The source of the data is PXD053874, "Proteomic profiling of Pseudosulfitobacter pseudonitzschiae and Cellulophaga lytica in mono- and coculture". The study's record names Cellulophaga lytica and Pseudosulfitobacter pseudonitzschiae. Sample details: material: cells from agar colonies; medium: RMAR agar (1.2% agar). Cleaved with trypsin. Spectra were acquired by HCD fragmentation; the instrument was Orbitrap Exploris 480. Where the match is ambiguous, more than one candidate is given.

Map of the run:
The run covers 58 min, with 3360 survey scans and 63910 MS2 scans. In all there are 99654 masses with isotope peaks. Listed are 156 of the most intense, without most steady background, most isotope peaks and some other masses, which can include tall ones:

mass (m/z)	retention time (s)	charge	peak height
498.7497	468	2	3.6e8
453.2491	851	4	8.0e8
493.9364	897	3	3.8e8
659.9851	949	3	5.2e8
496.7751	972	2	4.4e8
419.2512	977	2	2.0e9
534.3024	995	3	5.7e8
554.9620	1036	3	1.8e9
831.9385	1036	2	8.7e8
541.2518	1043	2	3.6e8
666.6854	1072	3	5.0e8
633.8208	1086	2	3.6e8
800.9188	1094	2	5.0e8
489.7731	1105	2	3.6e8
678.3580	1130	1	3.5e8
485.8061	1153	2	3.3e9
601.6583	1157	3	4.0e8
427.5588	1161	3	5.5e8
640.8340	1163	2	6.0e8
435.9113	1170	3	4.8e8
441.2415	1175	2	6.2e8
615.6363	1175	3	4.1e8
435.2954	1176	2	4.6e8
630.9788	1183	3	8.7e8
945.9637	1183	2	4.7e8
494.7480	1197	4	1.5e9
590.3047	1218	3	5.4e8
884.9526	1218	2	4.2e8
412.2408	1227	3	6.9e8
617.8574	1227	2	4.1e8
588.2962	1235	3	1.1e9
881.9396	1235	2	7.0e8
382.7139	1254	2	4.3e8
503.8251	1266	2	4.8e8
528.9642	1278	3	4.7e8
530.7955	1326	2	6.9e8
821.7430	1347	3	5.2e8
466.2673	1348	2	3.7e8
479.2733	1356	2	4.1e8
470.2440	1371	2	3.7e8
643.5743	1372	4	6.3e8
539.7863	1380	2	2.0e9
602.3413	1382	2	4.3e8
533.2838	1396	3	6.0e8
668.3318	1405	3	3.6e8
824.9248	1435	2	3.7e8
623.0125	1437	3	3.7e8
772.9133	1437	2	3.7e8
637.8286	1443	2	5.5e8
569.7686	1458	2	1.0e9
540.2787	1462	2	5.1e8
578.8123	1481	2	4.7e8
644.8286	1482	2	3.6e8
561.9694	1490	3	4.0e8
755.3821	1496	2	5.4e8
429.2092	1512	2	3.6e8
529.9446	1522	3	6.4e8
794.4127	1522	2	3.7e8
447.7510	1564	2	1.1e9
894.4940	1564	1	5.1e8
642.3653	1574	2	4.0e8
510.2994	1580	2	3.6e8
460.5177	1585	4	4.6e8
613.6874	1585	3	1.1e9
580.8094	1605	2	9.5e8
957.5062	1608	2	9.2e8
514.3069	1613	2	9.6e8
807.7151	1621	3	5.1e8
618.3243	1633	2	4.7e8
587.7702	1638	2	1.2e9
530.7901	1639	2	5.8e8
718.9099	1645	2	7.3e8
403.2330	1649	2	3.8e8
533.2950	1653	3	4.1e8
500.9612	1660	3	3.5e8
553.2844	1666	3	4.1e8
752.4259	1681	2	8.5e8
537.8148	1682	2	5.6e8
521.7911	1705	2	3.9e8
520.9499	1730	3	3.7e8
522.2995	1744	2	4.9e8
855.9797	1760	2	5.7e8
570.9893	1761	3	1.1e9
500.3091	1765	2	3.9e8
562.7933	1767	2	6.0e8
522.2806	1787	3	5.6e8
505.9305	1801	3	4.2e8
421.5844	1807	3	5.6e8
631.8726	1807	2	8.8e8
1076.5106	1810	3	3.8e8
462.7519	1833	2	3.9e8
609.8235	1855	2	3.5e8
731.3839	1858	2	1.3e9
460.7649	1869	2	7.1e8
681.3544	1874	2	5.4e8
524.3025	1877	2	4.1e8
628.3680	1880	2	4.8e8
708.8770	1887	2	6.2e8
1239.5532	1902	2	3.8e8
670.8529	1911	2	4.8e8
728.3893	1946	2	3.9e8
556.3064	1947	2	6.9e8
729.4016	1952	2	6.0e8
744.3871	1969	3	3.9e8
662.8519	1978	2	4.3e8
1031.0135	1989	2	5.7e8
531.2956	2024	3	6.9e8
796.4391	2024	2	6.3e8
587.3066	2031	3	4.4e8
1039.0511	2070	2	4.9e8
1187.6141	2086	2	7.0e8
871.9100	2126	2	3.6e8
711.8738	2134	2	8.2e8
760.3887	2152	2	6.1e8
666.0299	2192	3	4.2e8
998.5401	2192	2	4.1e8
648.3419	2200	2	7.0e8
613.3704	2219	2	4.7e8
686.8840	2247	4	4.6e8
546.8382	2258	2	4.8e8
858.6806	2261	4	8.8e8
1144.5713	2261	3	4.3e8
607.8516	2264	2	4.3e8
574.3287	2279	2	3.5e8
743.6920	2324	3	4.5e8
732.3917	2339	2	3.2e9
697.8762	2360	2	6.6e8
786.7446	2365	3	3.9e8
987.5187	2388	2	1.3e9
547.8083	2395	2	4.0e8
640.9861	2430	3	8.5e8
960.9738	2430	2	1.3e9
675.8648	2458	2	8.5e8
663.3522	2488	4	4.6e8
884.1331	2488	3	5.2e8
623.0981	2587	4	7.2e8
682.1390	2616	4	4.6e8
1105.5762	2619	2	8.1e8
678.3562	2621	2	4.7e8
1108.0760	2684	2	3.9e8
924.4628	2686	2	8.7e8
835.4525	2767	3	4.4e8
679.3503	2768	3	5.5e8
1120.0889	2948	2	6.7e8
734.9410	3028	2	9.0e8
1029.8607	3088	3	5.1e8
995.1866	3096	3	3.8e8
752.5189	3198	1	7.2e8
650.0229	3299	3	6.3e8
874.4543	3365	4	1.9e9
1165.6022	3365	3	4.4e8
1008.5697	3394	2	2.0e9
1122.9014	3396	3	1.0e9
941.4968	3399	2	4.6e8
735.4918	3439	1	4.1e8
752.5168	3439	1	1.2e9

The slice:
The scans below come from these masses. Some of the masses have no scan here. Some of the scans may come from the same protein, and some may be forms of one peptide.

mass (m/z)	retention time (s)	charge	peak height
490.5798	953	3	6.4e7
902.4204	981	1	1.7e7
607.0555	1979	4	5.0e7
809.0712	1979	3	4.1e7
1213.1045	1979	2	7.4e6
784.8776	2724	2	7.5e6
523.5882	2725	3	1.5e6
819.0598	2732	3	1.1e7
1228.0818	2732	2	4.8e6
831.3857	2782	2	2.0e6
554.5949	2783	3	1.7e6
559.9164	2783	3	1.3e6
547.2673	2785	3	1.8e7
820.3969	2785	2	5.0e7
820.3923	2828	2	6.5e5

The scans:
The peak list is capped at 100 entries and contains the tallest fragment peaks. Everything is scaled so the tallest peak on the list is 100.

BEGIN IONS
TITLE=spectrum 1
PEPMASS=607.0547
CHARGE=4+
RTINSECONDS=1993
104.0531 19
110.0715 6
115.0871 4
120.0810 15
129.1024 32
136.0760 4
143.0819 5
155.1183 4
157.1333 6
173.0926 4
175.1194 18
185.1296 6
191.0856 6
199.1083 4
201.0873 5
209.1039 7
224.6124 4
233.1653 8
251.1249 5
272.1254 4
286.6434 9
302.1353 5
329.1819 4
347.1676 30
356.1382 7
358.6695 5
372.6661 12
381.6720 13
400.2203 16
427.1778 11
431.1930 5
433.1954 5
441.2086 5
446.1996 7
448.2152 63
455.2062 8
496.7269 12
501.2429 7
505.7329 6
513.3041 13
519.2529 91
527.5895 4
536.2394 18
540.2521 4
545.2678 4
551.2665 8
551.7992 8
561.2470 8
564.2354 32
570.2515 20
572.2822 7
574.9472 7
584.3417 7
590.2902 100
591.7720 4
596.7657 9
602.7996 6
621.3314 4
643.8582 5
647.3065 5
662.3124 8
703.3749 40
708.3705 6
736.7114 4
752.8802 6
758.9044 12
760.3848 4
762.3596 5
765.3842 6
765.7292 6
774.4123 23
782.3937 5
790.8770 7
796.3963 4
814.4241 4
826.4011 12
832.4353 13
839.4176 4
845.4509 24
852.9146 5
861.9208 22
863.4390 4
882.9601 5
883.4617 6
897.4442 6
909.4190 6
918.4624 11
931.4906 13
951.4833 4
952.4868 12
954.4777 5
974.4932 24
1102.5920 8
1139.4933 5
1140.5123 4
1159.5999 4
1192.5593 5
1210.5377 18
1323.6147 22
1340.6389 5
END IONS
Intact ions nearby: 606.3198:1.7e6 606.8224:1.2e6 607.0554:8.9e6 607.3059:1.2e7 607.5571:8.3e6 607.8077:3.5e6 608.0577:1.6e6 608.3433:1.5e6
Possible identities:
* MSHAHPTFTEAIKEAALAATGDR	99%
From: Dihydrolipoyl dehydrogenase (Celly_3023, F0RCV8)
Peak assignments: y6 at 590.2902; y5 at 519.2529; y4 at 448.2152; y7 at 703.3749; b5 at 564.2354; y3 at 347.1676; y9 at 845.4509; y10 at 974.4932; y8 at 774.4123; b12 at 1323.6147; b16++ at 861.9208; b10++ at 570.2515; imm. M at 104.0531; b11 at 1210.5377; y1 at 175.1194; a5 at 536.2394; int(KEAA) at 400.2203; imm. F at 120.0810; y16++ at 832.4353; y18++ at 931.4906; b7++ at 381.6720; b9-H2O++ at 496.7269; b15++ at 826.4011; b7-H2O++ at 372.6661; y15++ at 758.9044; b17++ at 918.4624; b4 at 427.1778; b11-H2O++ at 596.7657; y6-H2O++ at 286.6434; b15+++ at 551.2665; y11++ at 551.7992; b8++ at 455.2062; y11 at 1102.5920; b12++ at 662.3124; b10-H2O++ at 561.2470; b8-H2O++ at 446.1996; int(HA) at 209.1039; y6-H2O at 572.2822; b14++ at 790.8770; b3 at 356.1382; y5-H2O at 501.2429; b16+++ at 574.9472; b9++ at 505.7329; int(AI-CO) at 157.1333; a2 at 191.0856; imm. H at 110.0715; y22+++ at 765.3842; precursor-NH3++++ at 602.7996; y17++ iso1 at 883.4617; y14++ at 708.3705; int(AI) at 185.1296; int(SHAH) at 433.1954; b10 at 1139.4933; int(AA) at 143.0819; y17++ at 882.9601; b16-H2O++ at 852.9146; int(PTFTEA) at 647.3065; int(EA) at 201.0873; y4-NH3 at 431.1930; int(TEA) at 302.1353; y5-H2O++ at 251.1249; y13++ at 643.8582; int(EAA) at 272.1254; int(PT) at 199.1083; y4++ at 224.6124; b14+++ at 527.5895; int(AA-CO) at 115.0871; y18+++ at 621.3314; int(AT) at 173.0926; int(KEA) at 329.1819

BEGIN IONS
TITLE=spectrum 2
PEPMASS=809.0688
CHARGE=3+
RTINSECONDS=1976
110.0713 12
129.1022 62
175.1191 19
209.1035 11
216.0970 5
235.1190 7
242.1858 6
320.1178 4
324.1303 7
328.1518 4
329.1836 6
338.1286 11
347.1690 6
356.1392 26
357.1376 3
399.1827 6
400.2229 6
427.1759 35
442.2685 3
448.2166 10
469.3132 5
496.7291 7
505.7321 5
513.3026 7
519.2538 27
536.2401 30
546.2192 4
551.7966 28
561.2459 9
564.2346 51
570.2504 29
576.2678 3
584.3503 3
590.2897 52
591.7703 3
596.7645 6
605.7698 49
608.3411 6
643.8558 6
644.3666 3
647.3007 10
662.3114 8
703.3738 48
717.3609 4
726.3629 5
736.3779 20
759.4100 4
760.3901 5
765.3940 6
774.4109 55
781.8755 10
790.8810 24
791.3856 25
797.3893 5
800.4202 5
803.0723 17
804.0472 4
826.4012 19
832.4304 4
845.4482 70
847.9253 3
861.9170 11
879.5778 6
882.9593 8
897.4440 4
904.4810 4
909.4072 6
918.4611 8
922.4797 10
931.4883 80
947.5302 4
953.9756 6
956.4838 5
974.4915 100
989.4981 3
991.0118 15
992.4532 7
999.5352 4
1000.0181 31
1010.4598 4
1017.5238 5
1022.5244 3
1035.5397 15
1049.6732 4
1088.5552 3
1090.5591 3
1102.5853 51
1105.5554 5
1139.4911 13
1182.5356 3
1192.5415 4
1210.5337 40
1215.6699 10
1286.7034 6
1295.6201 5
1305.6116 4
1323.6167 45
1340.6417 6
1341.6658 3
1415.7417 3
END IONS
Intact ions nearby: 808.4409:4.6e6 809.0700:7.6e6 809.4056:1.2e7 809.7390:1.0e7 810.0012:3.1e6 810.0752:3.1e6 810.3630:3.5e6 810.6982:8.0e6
The same neutral mass as scan 1, in a different charge state and at about the same time. Recurring here: that scan's y10, y11, y11++, y13++, y16++, y17++, y18++ and y22+++.
Possible identities:
* MSHAHPTFTEAIKEAALAATGDR	99%
From: Dihydrolipoyl dehydrogenase (Celly_3023, F0RCV8)
Peak assignments: y10 at 974.4915; y18++ at 931.4883; y9 at 845.4482; y8 at 774.4109; y6 at 590.2897; y11 at 1102.5853; b5 at 564.2346; b11++ at 605.7698; y7 at 703.3738; b12 at 1323.6167; b11 at 1210.5337; b4 at 427.1759; y19++ at 1000.0181; a5 at 536.2401; b10++ at 570.2504; y11++ at 551.7966; y5 at 519.2538; b3 at 356.1392; b14++ iso1 at 791.3856; b14++ at 790.8810; y21+++ at 736.3779; y1 at 175.1191; b15++ at 826.4012; precursor-H2O+++ at 803.0723; y20++ at 1035.5397; y19-H2O++ at 991.0118; b10 at 1139.4911; imm. H at 110.0713; b16++ at 861.9170; int(HA) at 209.1035; b3-H2O at 338.1286; y4 at 448.2166; y12 at 1215.6699; b14-H2O++ at 781.8755; int(PTFTEA) at 647.3007; y18-H2O++ at 922.4797; b10-H2O++ at 561.2459; b17++ at 918.4611; b12++ at 662.3114; y17++ at 882.9593; b9-H2O++ at 496.7291; int(HP) at 235.1190; b8 at 909.4072; y22+++ at 765.3940; y13 at 1286.7034; a4 at 399.1827; b11-H2O++ at 596.7645; int(IK) at 242.1858; y3 at 347.1690; y13++ at 643.8558; y12++ at 608.3411; b18++ at 953.9756; y10-H2O at 956.4838; a12 at 1295.6201; b13++ at 726.3629; b9++ at 505.7321; y4-NH3++ at 216.0970; b12-H2O at 1305.6116; b5-H2O at 546.2192; y16++ at 832.4304; b13-H2O++ at 717.3609; b9 at 1010.4598; b19++ at 989.4981; a11 at 1182.5356; y14 at 1415.7417; int(PTFTE) at 576.2678
Looks chimeric with: SQILQGIPSLLPPKK [z=2] - b3 at 329.1836; b4 at 442.2685; y4 at 469.3132; y10 at 1049.6732

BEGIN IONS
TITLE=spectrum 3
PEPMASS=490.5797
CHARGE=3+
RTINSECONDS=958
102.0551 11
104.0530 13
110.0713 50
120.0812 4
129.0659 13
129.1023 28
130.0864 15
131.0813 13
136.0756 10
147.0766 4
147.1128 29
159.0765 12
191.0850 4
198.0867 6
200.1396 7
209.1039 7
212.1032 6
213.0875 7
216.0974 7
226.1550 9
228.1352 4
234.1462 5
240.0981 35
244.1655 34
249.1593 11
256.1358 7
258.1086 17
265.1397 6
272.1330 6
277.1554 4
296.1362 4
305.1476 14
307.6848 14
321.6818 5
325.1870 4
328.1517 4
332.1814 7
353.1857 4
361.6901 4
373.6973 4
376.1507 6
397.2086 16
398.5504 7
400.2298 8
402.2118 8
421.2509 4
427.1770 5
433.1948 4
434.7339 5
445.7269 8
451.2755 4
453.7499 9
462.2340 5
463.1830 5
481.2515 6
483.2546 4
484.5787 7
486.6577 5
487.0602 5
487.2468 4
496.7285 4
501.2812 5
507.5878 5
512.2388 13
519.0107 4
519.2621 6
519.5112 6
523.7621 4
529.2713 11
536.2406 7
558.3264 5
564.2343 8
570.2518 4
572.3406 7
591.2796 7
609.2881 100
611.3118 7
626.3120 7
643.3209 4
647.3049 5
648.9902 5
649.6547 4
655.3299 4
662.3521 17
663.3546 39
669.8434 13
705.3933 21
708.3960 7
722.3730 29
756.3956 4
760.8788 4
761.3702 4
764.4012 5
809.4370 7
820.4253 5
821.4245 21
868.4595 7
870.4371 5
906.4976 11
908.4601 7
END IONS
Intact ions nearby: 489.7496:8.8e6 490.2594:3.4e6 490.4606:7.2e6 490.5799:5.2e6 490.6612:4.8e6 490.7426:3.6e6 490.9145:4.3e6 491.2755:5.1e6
Relative to scan 2, the neutral mass is about 955.47 Da lighter. The peaks in common include scan 2's b4, b5 and b10++. Shifted by that mass, divided by the ion's charge: that scan's y11 to 147.1128 (y1 here), y18++ to 453.7499 (y8++ here).
Possible identities:
* MSHAHPTFTEAIK	99%
From: Dihydrolipoyl dehydrogenase (Celly_3023, F0RCV8)
Peak assignments: imm. H at 110.0713; y1 at 147.1128; y1-H2O at 129.1023; y1-NH3 at 130.0864; imm. M at 104.0530; y12++ at 669.8434; y8 at 906.4976; imm. E at 102.0551; y8++ at 453.7499; b5 at 564.2343; a5 at 536.2406; precursor-H2O+++ at 484.5787; y6 at 708.3960; y7 at 809.4370; b4 at 427.1770; b10++ at 570.2518; b9-H2O++ at 496.7285; imm. F at 120.0812; a2 at 191.0850
Looks chimeric with: EQLPDYSK [z=2] - y2 at 234.1462; b2 at 258.1086; y3 at 397.2086; y4 at 512.2388; y5 at 609.2881; y6 at 722.3730

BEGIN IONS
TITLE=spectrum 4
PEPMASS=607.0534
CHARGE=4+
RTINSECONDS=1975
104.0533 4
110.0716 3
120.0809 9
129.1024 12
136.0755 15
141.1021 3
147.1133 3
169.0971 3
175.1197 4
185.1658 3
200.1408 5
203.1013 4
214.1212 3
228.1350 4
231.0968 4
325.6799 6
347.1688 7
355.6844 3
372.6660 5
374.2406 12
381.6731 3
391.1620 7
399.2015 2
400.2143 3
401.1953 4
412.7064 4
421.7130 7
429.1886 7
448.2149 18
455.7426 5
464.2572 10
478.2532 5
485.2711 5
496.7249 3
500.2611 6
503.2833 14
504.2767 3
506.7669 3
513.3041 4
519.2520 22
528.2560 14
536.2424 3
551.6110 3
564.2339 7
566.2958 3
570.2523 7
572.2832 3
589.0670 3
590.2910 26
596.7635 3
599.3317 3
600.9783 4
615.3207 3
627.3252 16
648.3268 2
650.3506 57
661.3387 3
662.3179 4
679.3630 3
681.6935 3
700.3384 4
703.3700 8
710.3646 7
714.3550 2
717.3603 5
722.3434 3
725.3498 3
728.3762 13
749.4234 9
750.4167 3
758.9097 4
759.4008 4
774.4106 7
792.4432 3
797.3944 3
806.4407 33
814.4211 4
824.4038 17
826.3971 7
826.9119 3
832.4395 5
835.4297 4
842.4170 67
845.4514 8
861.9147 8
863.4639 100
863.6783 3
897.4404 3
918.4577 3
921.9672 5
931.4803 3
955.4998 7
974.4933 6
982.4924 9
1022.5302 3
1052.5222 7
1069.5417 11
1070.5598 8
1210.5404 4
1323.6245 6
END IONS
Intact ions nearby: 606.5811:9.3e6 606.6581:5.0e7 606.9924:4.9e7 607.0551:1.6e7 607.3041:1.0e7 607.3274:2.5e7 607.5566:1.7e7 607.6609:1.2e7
The same neutral mass as scan 2, in a different charge state and at about the same time. Shared peaks include scan 2's y5, y6, y7, y8, y9, y10, y16++ and y18++.
Possible identities:
* MSHAHPTFTEAIKEAALAATGDR	99%
From: Dihydrolipoyl dehydrogenase (Celly_3023, F0RCV8)
Peak assignments: y6 at 590.2910; y5 at 519.2520; y4 at 448.2149; imm. F at 120.0809; b16++ at 861.9147; y9 at 845.4514; y7 at 703.3700; b5 at 564.2339; b10++ at 570.2523; y8 at 774.4106; y3 at 347.1688; b15++ at 826.3971; y10 at 974.4933; b12 at 1323.6245; b7-H2O++ at 372.6660; b13-H2O++ at 717.3603; y16++ at 832.4395; b11 at 1210.5404; b12++ at 662.3179; y15++ at 758.9097; imm. M at 104.0533; y1 at 175.1197; b11-H2O++ at 596.7635; b9-H2O++ at 496.7249; b7++ at 381.6731; y18++ at 931.4803; b17++ at 918.4577; a5 at 536.2424; imm. H at 110.0716; y6-H2O at 572.2832; y12-H2O++ at 599.3317
Looks chimeric with: YAGHVVTNIGGVFENLK [z=3] - y1 at 147.1133; y3 at 374.2406; b4 at 429.1886; y4 at 503.2833; b5 at 528.2560; b6 at 627.3252; y5 at 650.3506; b7 at 728.3762; y6 at 749.4234; y7 at 806.4407; b8 at 842.4170; y8 at 863.4639; b9 at 955.4998; b11 at 1069.5417

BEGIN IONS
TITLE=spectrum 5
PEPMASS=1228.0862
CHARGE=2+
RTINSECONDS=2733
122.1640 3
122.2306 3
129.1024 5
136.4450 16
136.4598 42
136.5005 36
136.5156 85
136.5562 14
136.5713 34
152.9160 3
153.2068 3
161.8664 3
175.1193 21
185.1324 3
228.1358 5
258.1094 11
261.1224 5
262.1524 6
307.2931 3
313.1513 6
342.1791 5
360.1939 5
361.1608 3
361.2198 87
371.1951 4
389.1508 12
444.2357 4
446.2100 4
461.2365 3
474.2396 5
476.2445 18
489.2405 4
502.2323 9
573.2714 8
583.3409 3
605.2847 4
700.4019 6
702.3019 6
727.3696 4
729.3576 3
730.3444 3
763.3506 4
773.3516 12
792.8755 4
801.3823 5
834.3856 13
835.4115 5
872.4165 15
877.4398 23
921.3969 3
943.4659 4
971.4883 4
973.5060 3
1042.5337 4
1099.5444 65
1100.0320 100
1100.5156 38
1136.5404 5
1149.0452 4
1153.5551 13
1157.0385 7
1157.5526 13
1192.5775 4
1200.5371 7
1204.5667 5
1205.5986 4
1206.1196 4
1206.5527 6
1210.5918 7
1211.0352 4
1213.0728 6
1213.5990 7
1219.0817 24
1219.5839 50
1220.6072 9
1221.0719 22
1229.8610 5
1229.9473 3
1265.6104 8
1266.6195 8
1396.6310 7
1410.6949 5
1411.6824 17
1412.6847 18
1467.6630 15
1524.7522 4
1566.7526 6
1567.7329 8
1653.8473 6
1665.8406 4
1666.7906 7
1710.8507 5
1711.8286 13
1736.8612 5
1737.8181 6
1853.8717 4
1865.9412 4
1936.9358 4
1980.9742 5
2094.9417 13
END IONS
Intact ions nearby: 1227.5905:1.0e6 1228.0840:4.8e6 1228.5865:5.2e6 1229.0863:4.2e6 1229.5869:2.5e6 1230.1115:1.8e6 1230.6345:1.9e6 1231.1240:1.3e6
Possible identities:
* AADMIAEAVVAMEYRASAEDVSR	99%
From: Dihydrolipoyl dehydrogenase (Celly_3023, F0RCV8)
Peak assignments: y3 at 361.2198; y20++ at 1099.5444; precursor-NH3++ at 1219.5839; precursor-H2O++ at 1219.0817; y16++ at 877.4398; y1 at 175.1193; y4 at 476.2445; b9 at 872.4165; y13-NH3 at 1467.6630; y8 at 834.3856; y10 at 1153.5551; b20 at 2094.9417; b4 at 389.1508; b8 at 773.3516; b3 at 258.1094; b5 at 502.2323; b6 at 573.2714; y21++ at 1157.0385; y12-NH3 at 1396.6310; y2 at 262.1524; b7 at 702.3019; y14-NH3 at 1566.7526; y16-NH3 at 1736.8612; y10-NH3 at 1136.5404; a5 at 474.2396; b10 at 971.4883; int(AEAV) at 371.1951; y7 at 763.3506; y22++ at 1192.5775; y5 at 605.2847; y18-NH3 at 1936.9358; b11 at 1042.5337

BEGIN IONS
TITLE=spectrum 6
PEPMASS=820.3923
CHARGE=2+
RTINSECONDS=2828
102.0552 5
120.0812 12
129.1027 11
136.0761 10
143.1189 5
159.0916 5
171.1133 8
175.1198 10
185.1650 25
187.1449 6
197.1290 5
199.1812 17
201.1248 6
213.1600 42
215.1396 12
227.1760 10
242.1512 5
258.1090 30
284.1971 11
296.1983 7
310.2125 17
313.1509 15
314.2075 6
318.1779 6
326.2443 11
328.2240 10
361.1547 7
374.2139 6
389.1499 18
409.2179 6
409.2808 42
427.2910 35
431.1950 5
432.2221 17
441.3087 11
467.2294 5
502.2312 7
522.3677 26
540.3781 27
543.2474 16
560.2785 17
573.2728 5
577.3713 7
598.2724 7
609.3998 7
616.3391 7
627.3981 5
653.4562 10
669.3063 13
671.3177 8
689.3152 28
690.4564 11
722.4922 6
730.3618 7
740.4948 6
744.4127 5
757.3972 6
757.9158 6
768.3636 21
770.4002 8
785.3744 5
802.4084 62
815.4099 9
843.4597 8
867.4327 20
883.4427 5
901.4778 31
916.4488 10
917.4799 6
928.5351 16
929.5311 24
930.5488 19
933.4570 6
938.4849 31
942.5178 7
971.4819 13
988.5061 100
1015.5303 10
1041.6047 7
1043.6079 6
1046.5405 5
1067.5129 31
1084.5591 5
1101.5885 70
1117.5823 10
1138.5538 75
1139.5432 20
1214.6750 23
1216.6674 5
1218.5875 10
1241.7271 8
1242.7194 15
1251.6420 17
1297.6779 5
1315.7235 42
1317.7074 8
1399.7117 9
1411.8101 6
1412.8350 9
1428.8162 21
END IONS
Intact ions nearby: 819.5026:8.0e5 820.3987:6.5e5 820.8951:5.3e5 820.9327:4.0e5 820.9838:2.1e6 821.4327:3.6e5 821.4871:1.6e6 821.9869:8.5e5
Compared with scan 5, this peptide measures about 815.39 Da lighter. Recurring here: that scan's b3, b4, b5, b6, b10 and y1.
Possible identities:
* AADMIAEAVVAMEYR	90%
From: Dihydrolipoyl dehydrogenase (Celly_3023, F0RCV8)
Peak assignments: y10 at 1138.5538; y8 at 938.4849; y9 at 1067.5129; b3 at 258.1090; y6 at 768.3636; y7 at 867.4327; b4 at 389.1499; y11 at 1251.6420; b10 at 971.4819; y5 at 669.3063; y1 at 175.1198; imm. Y at 136.0761; b5 at 502.2312; a4 at 361.1547; y4 at 598.2724; imm. E at 102.0552; int(ADMI) at 431.1950; y3 at 467.2294; b6 at 573.2728
Looks chimeric with: IVITLLSVLEQNNGK [z=2] - b2 at 213.1600; y3 at 318.1779; b3 at 326.2443; b4 at 427.2910; y4 at 432.2221; b5 at 540.3781; y5 at 560.2785; b6 at 653.4562; b7 at 740.4948; y7 at 802.4084; y8 at 901.4778; y9 at 988.5061; y10 at 1101.5885; y11 at 1214.6750; y12 at 1315.7235; y13 at 1428.8162

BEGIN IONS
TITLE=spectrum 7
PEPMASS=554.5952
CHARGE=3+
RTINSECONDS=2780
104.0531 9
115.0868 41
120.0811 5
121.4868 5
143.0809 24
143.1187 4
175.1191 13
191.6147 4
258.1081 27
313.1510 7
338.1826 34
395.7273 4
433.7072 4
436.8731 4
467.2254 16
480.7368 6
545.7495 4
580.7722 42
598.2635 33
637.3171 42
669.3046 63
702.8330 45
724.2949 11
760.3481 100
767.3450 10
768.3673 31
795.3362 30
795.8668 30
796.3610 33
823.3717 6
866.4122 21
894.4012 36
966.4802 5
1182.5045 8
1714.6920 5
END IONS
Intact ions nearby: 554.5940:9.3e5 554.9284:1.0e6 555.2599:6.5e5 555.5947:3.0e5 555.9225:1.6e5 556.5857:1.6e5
Compared with scan 6, this peptide measures about 21.99 Da heavier. Recurring here: that scan's b3, y1, y3, y4, y5 and y6.
Possible identities:
* AADMIAEAVVAMEYR, carrying a sodium ion in place of a proton (+21.982 Da) at an undetermined site	90%
From: Dihydrolipoyl dehydrogenase (Celly_3023, F0RCV8)
Peak assignments: y13++ at 760.3481; y5 at 669.3046; y12++ at 702.8330; y11++ at 637.3171; y10++ at 580.7722; a2 at 115.0868; b9 at 894.4012; y2 at 338.1826; y4 at 598.2635; y6 at 768.3673; b8 at 795.3362; y14++ at 795.8668; b3 at 258.1081; b2 at 143.0809; y3 at 467.2254; y1 at 175.1191; b7 at 724.2949; imm. M at 104.0531

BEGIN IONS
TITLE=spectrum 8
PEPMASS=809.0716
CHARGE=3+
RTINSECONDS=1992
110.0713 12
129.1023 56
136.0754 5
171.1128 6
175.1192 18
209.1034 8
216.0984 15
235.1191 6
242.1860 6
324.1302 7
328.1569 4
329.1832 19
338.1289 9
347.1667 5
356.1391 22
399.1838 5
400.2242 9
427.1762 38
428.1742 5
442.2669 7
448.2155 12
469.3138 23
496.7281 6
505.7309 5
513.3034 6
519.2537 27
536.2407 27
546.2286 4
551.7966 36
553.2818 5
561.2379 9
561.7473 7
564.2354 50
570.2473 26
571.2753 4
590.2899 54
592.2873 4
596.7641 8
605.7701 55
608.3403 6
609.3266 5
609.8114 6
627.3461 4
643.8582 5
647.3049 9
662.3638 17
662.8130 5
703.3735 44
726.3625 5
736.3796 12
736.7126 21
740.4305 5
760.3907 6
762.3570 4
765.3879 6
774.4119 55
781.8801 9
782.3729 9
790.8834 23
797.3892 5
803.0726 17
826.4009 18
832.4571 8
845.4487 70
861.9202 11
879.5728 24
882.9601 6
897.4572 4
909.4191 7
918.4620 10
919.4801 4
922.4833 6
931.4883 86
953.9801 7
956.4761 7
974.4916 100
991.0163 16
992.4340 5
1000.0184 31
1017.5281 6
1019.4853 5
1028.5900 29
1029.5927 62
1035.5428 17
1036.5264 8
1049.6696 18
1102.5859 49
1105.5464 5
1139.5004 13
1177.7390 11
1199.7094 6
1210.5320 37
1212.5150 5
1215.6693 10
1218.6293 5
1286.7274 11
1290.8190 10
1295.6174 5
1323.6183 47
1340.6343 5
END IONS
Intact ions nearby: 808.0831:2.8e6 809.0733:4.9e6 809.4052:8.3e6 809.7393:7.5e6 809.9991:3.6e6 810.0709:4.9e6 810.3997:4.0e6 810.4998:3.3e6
The same neutral mass as scan 1, in a different charge state and at about the same time. Recurring here: that scan's y9, y10, y11, y11++, y13++, y17++, y18++ and y22+++.
Possible identities:
* MSHAHPTFTEAIKEAALAATGDR	99%
From: Dihydrolipoyl dehydrogenase (Celly_3023, F0RCV8)
Peak assignments: y10 at 974.4916; y18++ at 931.4883; y9 at 845.4487; b11++ at 605.7701; y8 at 774.4119; y6 at 590.2899; b5 at 564.2354; y11 at 1102.5859; b12 at 1323.6183; y7 at 703.3735; b4 at 427.1762; b11 at 1210.5320; y11++ at 551.7966; y19++ at 1000.0184; a5 at 536.2407; y5 at 519.2537; b10++ at 570.2473; b14++ at 790.8834; b3 at 356.1391; y21+++ iso1 at 736.7126; y1 at 175.1192; b15++ at 826.4009; precursor-H2O+++ at 803.0726; y20++ at 1035.5428; y19-H2O++ at 991.0163; y4-NH3++ at 216.0984; b10 at 1139.5004; y21+++ at 736.3796; imm. H at 110.0713; y4 at 448.2155; b16++ at 861.9202; b17++ at 918.4620; y12 at 1215.6693; b14-NH3++ at 782.3729; int(PTFTEA) at 647.3049; b3-H2O at 338.1289; b14-H2O++ at 781.8801; int(HA) at 209.1034; b11-H2O++ at 596.7641; y10-H2O at 956.4761; b18++ at 953.9801; b9-H2O++ at 496.7281; int(IK) at 242.1860; y17++ at 882.9601; y12++ at 608.3403; y22+++ at 765.3879; y18-H2O++ at 922.4833; int(HP) at 235.1191; b13++ at 726.3625; y3 at 347.1667; b9-H2O at 992.4340; a12 at 1295.6174; y13++ at 643.8582; a4 at 399.1838; b9++ at 505.7309; b5-H2O at 546.2286
Looks chimeric with: SQILQGIPSLLPPKK [z=2] - b3 at 329.1832; b4 at 442.2669; y4 at 469.3138; b6 at 627.3461; b7 at 740.4305; y8 at 879.5728; y10 at 1049.6696; y11 at 1177.7390; y12 at 1290.8190

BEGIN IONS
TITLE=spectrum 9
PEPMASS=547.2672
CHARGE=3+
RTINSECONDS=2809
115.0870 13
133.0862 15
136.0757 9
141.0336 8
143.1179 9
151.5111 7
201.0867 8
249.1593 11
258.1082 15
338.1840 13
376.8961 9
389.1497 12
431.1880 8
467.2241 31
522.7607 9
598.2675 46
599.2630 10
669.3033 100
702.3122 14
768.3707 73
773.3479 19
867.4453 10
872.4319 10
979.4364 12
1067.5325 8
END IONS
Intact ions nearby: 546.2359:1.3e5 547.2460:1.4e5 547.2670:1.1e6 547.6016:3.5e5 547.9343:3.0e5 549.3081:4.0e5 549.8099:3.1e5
The same neutral mass as scan 6, at another charge and at about the same time. The peaks in common include scan 6's b3, b4, y3, y4, y5, y6, y7 and y9.
Possible identities:
* AADMIAEAVVAMEYR	99%
From: Dihydrolipoyl dehydrogenase (Celly_3023, F0RCV8)
Peak assignments: y5 at 669.3033; y6 at 768.3707; y4 at 598.2675; y3 at 467.2241; b8 at 773.3479; b3 at 258.1082; b7 at 702.3122; y2 at 338.1840; a2 at 115.0870; b4 at 389.1497; y7 at 867.4453; b9 at 872.4319; imm. Y at 136.0757; y9 at 1067.5325; int(AE) at 201.0867

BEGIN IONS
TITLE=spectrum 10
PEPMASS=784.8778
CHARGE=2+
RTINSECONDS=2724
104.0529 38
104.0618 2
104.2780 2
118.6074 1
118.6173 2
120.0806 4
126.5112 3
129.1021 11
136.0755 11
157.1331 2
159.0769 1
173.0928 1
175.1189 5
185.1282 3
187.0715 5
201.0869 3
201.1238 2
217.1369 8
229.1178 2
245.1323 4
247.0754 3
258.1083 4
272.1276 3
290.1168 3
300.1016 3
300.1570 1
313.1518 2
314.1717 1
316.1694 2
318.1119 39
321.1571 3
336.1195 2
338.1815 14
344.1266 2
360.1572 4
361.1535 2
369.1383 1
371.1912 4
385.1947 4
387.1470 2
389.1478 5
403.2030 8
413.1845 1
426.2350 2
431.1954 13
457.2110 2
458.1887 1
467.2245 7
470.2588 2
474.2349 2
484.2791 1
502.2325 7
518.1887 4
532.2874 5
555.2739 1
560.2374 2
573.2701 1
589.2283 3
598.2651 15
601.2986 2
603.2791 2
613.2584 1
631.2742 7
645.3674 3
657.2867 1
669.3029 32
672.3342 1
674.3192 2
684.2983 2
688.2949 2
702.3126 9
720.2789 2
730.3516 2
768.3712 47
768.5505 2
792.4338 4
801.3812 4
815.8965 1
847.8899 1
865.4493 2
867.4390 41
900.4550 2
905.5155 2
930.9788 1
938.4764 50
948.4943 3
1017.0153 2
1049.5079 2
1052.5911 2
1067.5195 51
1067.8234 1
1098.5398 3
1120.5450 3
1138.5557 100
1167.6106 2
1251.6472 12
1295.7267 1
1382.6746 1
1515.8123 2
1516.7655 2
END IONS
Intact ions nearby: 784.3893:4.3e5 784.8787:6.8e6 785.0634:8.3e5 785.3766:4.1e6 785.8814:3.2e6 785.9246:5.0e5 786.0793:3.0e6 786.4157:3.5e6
Against scan 6, this peptide measures about 71.03 Da lighter. Shared peaks include that scan's y4, y5, y6, y7, y8, y9, y10 and y11. Shifted by that mass: scan 6's b4 to 318.1119 (b3 here), b5 to 431.1954 (b4 here), b6 to 502.2325 (b5 here), b10 to 900.4550 (b9 here).
Possible identities:
* ADMIAEAVVAMEYR	99%
From: Dihydrolipoyl dehydrogenase (Celly_3023, F0RCV8)
Peak assignments: y10 at 1138.5557; y9 at 1067.5195; y8 at 938.4764; y6 at 768.3712; y7 at 867.4390; b3 at 318.1119; imm. M at 104.0529; y5 at 669.3029; y4 at 598.2651; y2 at 338.1815; b4 at 431.1954; y11 at 1251.6472; imm. Y at 136.0755; b7 at 702.3126; int(MI-CO) at 217.1369; a4 at 403.2030; b5 at 502.2325; b6 at 631.2742; y3 at 467.2245; y1 at 175.1189; b2 at 187.0715; b8 at 801.3812; int(AEAV) at 371.1912; int(DMI) at 360.1572; int(MI) at 245.1323; int(IA) at 185.1282; a3 at 290.1168; int(AE) at 201.0869; y10-H2O at 1120.5450; b3-H2O at 300.1016; int(DM) at 247.0754; y2-NH3 at 321.1571; a5 at 474.2349; y9-H2O at 1049.5079; a7 at 674.3192; int(MIA) at 316.1694; a6 at 603.2791; int(IA-CO) at 157.1331; b7-H2O at 684.2983; b9 at 900.4550; int(AE-CO) at 173.0928; b4-H2O at 413.1845; int(IAE) at 314.1717; y12 at 1382.6746; int(EAV) at 300.1570; a2 at 159.0769

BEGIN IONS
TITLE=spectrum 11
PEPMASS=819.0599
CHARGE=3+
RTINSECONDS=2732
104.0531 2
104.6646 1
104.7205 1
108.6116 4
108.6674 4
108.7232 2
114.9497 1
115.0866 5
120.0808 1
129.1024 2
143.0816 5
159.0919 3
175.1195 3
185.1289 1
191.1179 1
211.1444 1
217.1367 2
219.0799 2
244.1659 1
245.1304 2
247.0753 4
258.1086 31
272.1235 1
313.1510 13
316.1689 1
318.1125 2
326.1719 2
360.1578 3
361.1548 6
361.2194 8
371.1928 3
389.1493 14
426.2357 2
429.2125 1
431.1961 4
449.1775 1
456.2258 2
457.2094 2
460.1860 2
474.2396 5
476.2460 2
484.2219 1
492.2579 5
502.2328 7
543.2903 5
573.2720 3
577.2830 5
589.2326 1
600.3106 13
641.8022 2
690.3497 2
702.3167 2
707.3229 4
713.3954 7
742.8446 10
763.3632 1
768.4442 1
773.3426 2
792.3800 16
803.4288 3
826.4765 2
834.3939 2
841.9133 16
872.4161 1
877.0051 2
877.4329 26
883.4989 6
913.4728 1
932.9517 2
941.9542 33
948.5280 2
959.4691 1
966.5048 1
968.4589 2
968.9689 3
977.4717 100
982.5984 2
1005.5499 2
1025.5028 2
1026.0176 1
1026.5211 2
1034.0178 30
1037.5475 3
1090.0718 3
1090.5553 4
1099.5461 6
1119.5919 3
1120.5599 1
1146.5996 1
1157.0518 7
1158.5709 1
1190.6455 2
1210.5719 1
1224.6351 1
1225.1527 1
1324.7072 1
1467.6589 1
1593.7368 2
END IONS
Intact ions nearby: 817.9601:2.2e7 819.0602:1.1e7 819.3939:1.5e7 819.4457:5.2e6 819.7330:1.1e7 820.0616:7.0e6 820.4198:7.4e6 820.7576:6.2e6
The same neutral mass as scan 5, in a different charge state and at about the same time. Shared peaks include that scan's y1, y3, y4, y7, y8, y16++, y20++ and y21++.
Possible identities:
* AADMIAEAVVAMEYRASAEDVSR	99%
From: Dihydrolipoyl dehydrogenase (Celly_3023, F0RCV8)
Peak assignments: y18++ at 977.4717; y17++ at 941.9542; b3 at 258.1086; y19++ at 1034.0178; y16++ at 877.4329; y15++ at 841.9133; y14++ at 792.3800; b4 at 389.1493; y13++ at 742.8446; y3 at 361.2194; y21++ at 1157.0518; b5 at 502.2328; a4 at 361.1548; y20++ at 1099.5461; b2 at 143.0816; a5 at 474.2396; a2 at 115.0866; y10++ at 577.2830; y12++ at 707.3229; int(ADMI) at 431.1961; int(DM) at 247.0753; int(DMI) at 360.1578; int(AEAV) at 371.1928; y18-NH3++ at 968.9689; y1 at 175.1195; b6 at 573.2720; int(ADM) at 318.1125; int(DM-CO) at 219.0799; y4 at 476.2460; b7 at 702.3167; y18-H2O++ at 968.4589; int(MI-CO) at 217.1367; b8 at 773.3426; int(MI) at 245.1304; y11++ at 641.8022; y8 at 834.3939; y17-H2O++ at 932.9517; imm. M at 104.0531; y19-NH3++ at 1025.5028; int(MIA) at 316.1689; y7 at 763.3632; b9 at 872.4161; int(IA) at 185.1289; b5-H2O at 484.2219; y13-NH3 at 1467.6589; int(AEA) at 272.1235
Looks chimeric with: AFDDKLLYEDLNFKLPQAGIVGIIGPNGAGK [z=4] - y6 at 543.2903; y7 at 600.3106; b6 at 690.3497; y8 at 713.3954; b7 at 803.4288; y9 at 826.4765; y10 at 883.4989; b10 at 1210.5719

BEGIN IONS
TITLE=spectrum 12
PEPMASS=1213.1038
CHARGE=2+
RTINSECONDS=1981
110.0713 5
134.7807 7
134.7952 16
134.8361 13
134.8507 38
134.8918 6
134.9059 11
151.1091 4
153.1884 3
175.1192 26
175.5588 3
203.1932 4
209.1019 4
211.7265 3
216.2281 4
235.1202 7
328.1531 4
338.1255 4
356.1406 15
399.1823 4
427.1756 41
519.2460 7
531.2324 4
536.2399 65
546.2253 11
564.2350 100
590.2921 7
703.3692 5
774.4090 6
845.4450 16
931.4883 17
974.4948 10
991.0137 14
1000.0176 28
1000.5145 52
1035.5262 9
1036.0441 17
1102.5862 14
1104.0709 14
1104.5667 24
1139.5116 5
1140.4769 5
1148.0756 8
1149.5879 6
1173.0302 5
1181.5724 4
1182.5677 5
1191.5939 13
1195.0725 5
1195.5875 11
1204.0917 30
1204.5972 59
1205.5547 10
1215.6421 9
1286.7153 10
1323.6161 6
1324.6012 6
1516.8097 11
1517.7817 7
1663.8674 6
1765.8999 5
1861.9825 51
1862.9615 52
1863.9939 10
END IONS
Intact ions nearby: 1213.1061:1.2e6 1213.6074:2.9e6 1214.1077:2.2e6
The same neutral mass as scan 8, in a different charge state and at about the same time. Recurring here: scan 8's y7, y8, y9, y10, y11, y18++, y19++ and y20++.
Possible identities:
* MSHAHPTFTEAIKEAALAATGDR	99%
From: Dihydrolipoyl dehydrogenase (Celly_3023, F0RCV8)
Peak assignments: b5 at 564.2350; a5 at 536.2399; precursor-NH3++ at 1204.5972; y19++ iso1 at 1000.5145; y18 at 1861.9825; b4 at 427.1756; precursor-H2O++ at 1204.0917; y19++ at 1000.0176; y1 at 175.1192; y21++ iso1 at 1104.5667; y18++ at 931.4883; y9 at 845.4450; b3 at 356.1406; y19-H2O++ at 991.0137; y11 at 1102.5862; y21++ at 1104.0709; y15 at 1516.8097; b5-H2O at 546.2253; y13 at 1286.7153; y10 at 974.4948; y20++ at 1035.5262; y6 at 590.2921; y5 at 519.2460; int(HP) at 235.1202; y16 at 1663.8674; b12 at 1323.6161; y8 at 774.4090; b10 at 1139.5116; y7 at 703.3692; imm. H at 110.0713; int(HA) at 209.1019; b3-H2O at 338.1255; a4 at 399.1823

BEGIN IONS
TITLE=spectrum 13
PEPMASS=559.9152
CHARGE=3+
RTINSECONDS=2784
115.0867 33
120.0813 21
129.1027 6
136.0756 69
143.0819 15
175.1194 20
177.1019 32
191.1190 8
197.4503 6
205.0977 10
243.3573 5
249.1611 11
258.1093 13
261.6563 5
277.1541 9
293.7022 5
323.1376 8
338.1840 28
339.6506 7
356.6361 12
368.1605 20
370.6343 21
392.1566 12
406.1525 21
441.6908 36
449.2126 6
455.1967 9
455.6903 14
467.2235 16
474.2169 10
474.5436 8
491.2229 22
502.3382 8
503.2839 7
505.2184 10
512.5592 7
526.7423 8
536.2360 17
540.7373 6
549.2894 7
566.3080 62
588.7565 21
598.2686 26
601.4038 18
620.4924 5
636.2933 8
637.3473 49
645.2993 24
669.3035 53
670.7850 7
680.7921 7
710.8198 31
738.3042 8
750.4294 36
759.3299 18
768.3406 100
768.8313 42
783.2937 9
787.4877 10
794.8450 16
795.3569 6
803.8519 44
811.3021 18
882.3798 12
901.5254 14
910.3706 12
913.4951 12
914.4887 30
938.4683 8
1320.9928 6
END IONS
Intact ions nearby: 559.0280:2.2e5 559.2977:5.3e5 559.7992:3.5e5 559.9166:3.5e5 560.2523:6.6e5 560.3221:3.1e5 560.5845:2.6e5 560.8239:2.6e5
Compared with scan 9, this peptide measures about 37.94 Da heavier. Recurring here: scan 9's b3, y2, y3, y4 and y5. Moved by the same mass: that scan's b8 to 811.3021, b9 to 910.3706.
Possible identities:
* AADMIAEAVVAMEYR plus a calcium ion in place of two protons (+37.947 Da), site not determined	90%
From: Dihydrolipoyl dehydrogenase (Celly_3023, F0RCV8)
Peak assignments: y13++ at 768.3406; imm. Y at 136.0756; y5 at 669.3035; y14++ at 803.8519; a2 at 115.0867; y12++ at 710.8198; y2 at 338.1840; y4 at 598.2686; y11++ at 645.2993; y10++ at 588.7565; y1 at 175.1194; b8 at 811.3021; y13-H2O++ at 759.3299; y14+++ at 536.2360; y3 at 467.2235; y14-H2O++ at 794.8450; b2 at 143.0819; b3 at 258.1093; b9 at 910.3706; y12+++ at 474.2169; y11-H2O++ at 636.2933; y13+++ at 512.5592; y3-H2O at 449.2126

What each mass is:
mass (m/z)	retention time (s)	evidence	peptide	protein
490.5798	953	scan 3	MSHAHPTFTEAIK	Dihydrolipoyl dehydrogenase (F0RCV8)
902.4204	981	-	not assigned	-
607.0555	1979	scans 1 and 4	MSHAHPTFTEAIKEAALAATGDR	Dihydrolipoyl dehydrogenase (F0RCV8)
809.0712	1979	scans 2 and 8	MSHAHPTFTEAIKEAALAATGDR	Dihydrolipoyl dehydrogenase (F0RCV8)
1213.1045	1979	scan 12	MSHAHPTFTEAIKEAALAATGDR	Dihydrolipoyl dehydrogenase (F0RCV8)
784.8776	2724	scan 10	ADMIAEAVVAMEYR	Dihydrolipoyl dehydrogenase (F0RCV8)
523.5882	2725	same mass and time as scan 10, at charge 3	ADMIAEAVVAMEYR	Dihydrolipoyl dehydrogenase (F0RCV8)
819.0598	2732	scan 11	AADMIAEAVVAMEYRASAEDVSR	Dihydrolipoyl dehydrogenase (F0RCV8)
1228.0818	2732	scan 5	AADMIAEAVVAMEYRASAEDVSR	Dihydrolipoyl dehydrogenase (F0RCV8)
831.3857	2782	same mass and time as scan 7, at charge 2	AADMIAEAVVAMEYR + a sodium ion in place of a proton (+21.982 Da) (site open)	Dihydrolipoyl dehydrogenase (F0RCV8)
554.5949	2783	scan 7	AADMIAEAVVAMEYR + a sodium ion in place of a proton (+21.982 Da) (site open)	Dihydrolipoyl dehydrogenase (F0RCV8)
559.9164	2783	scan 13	AADMIAEAVVAMEYR with a calcium ion in place of two protons (+37.947 Da) (unlocalised)	Dihydrolipoyl dehydrogenase (F0RCV8)
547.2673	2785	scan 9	AADMIAEAVVAMEYR	Dihydrolipoyl dehydrogenase (F0RCV8)
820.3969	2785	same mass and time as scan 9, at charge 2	AADMIAEAVVAMEYR	Dihydrolipoyl dehydrogenase (F0RCV8)
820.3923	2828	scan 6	AADMIAEAVVAMEYR	Dihydrolipoyl dehydrogenase (F0RCV8)

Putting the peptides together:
- Scans 1, 2, 3, 4, 5, 6, 7, 8, 9, 10, 11, 12 and 13: 5 peptides of Dihydrolipoyl dehydrogenase (Celly_3023, F0RCV8). These scans cover residues 439-484 of its 488 residues.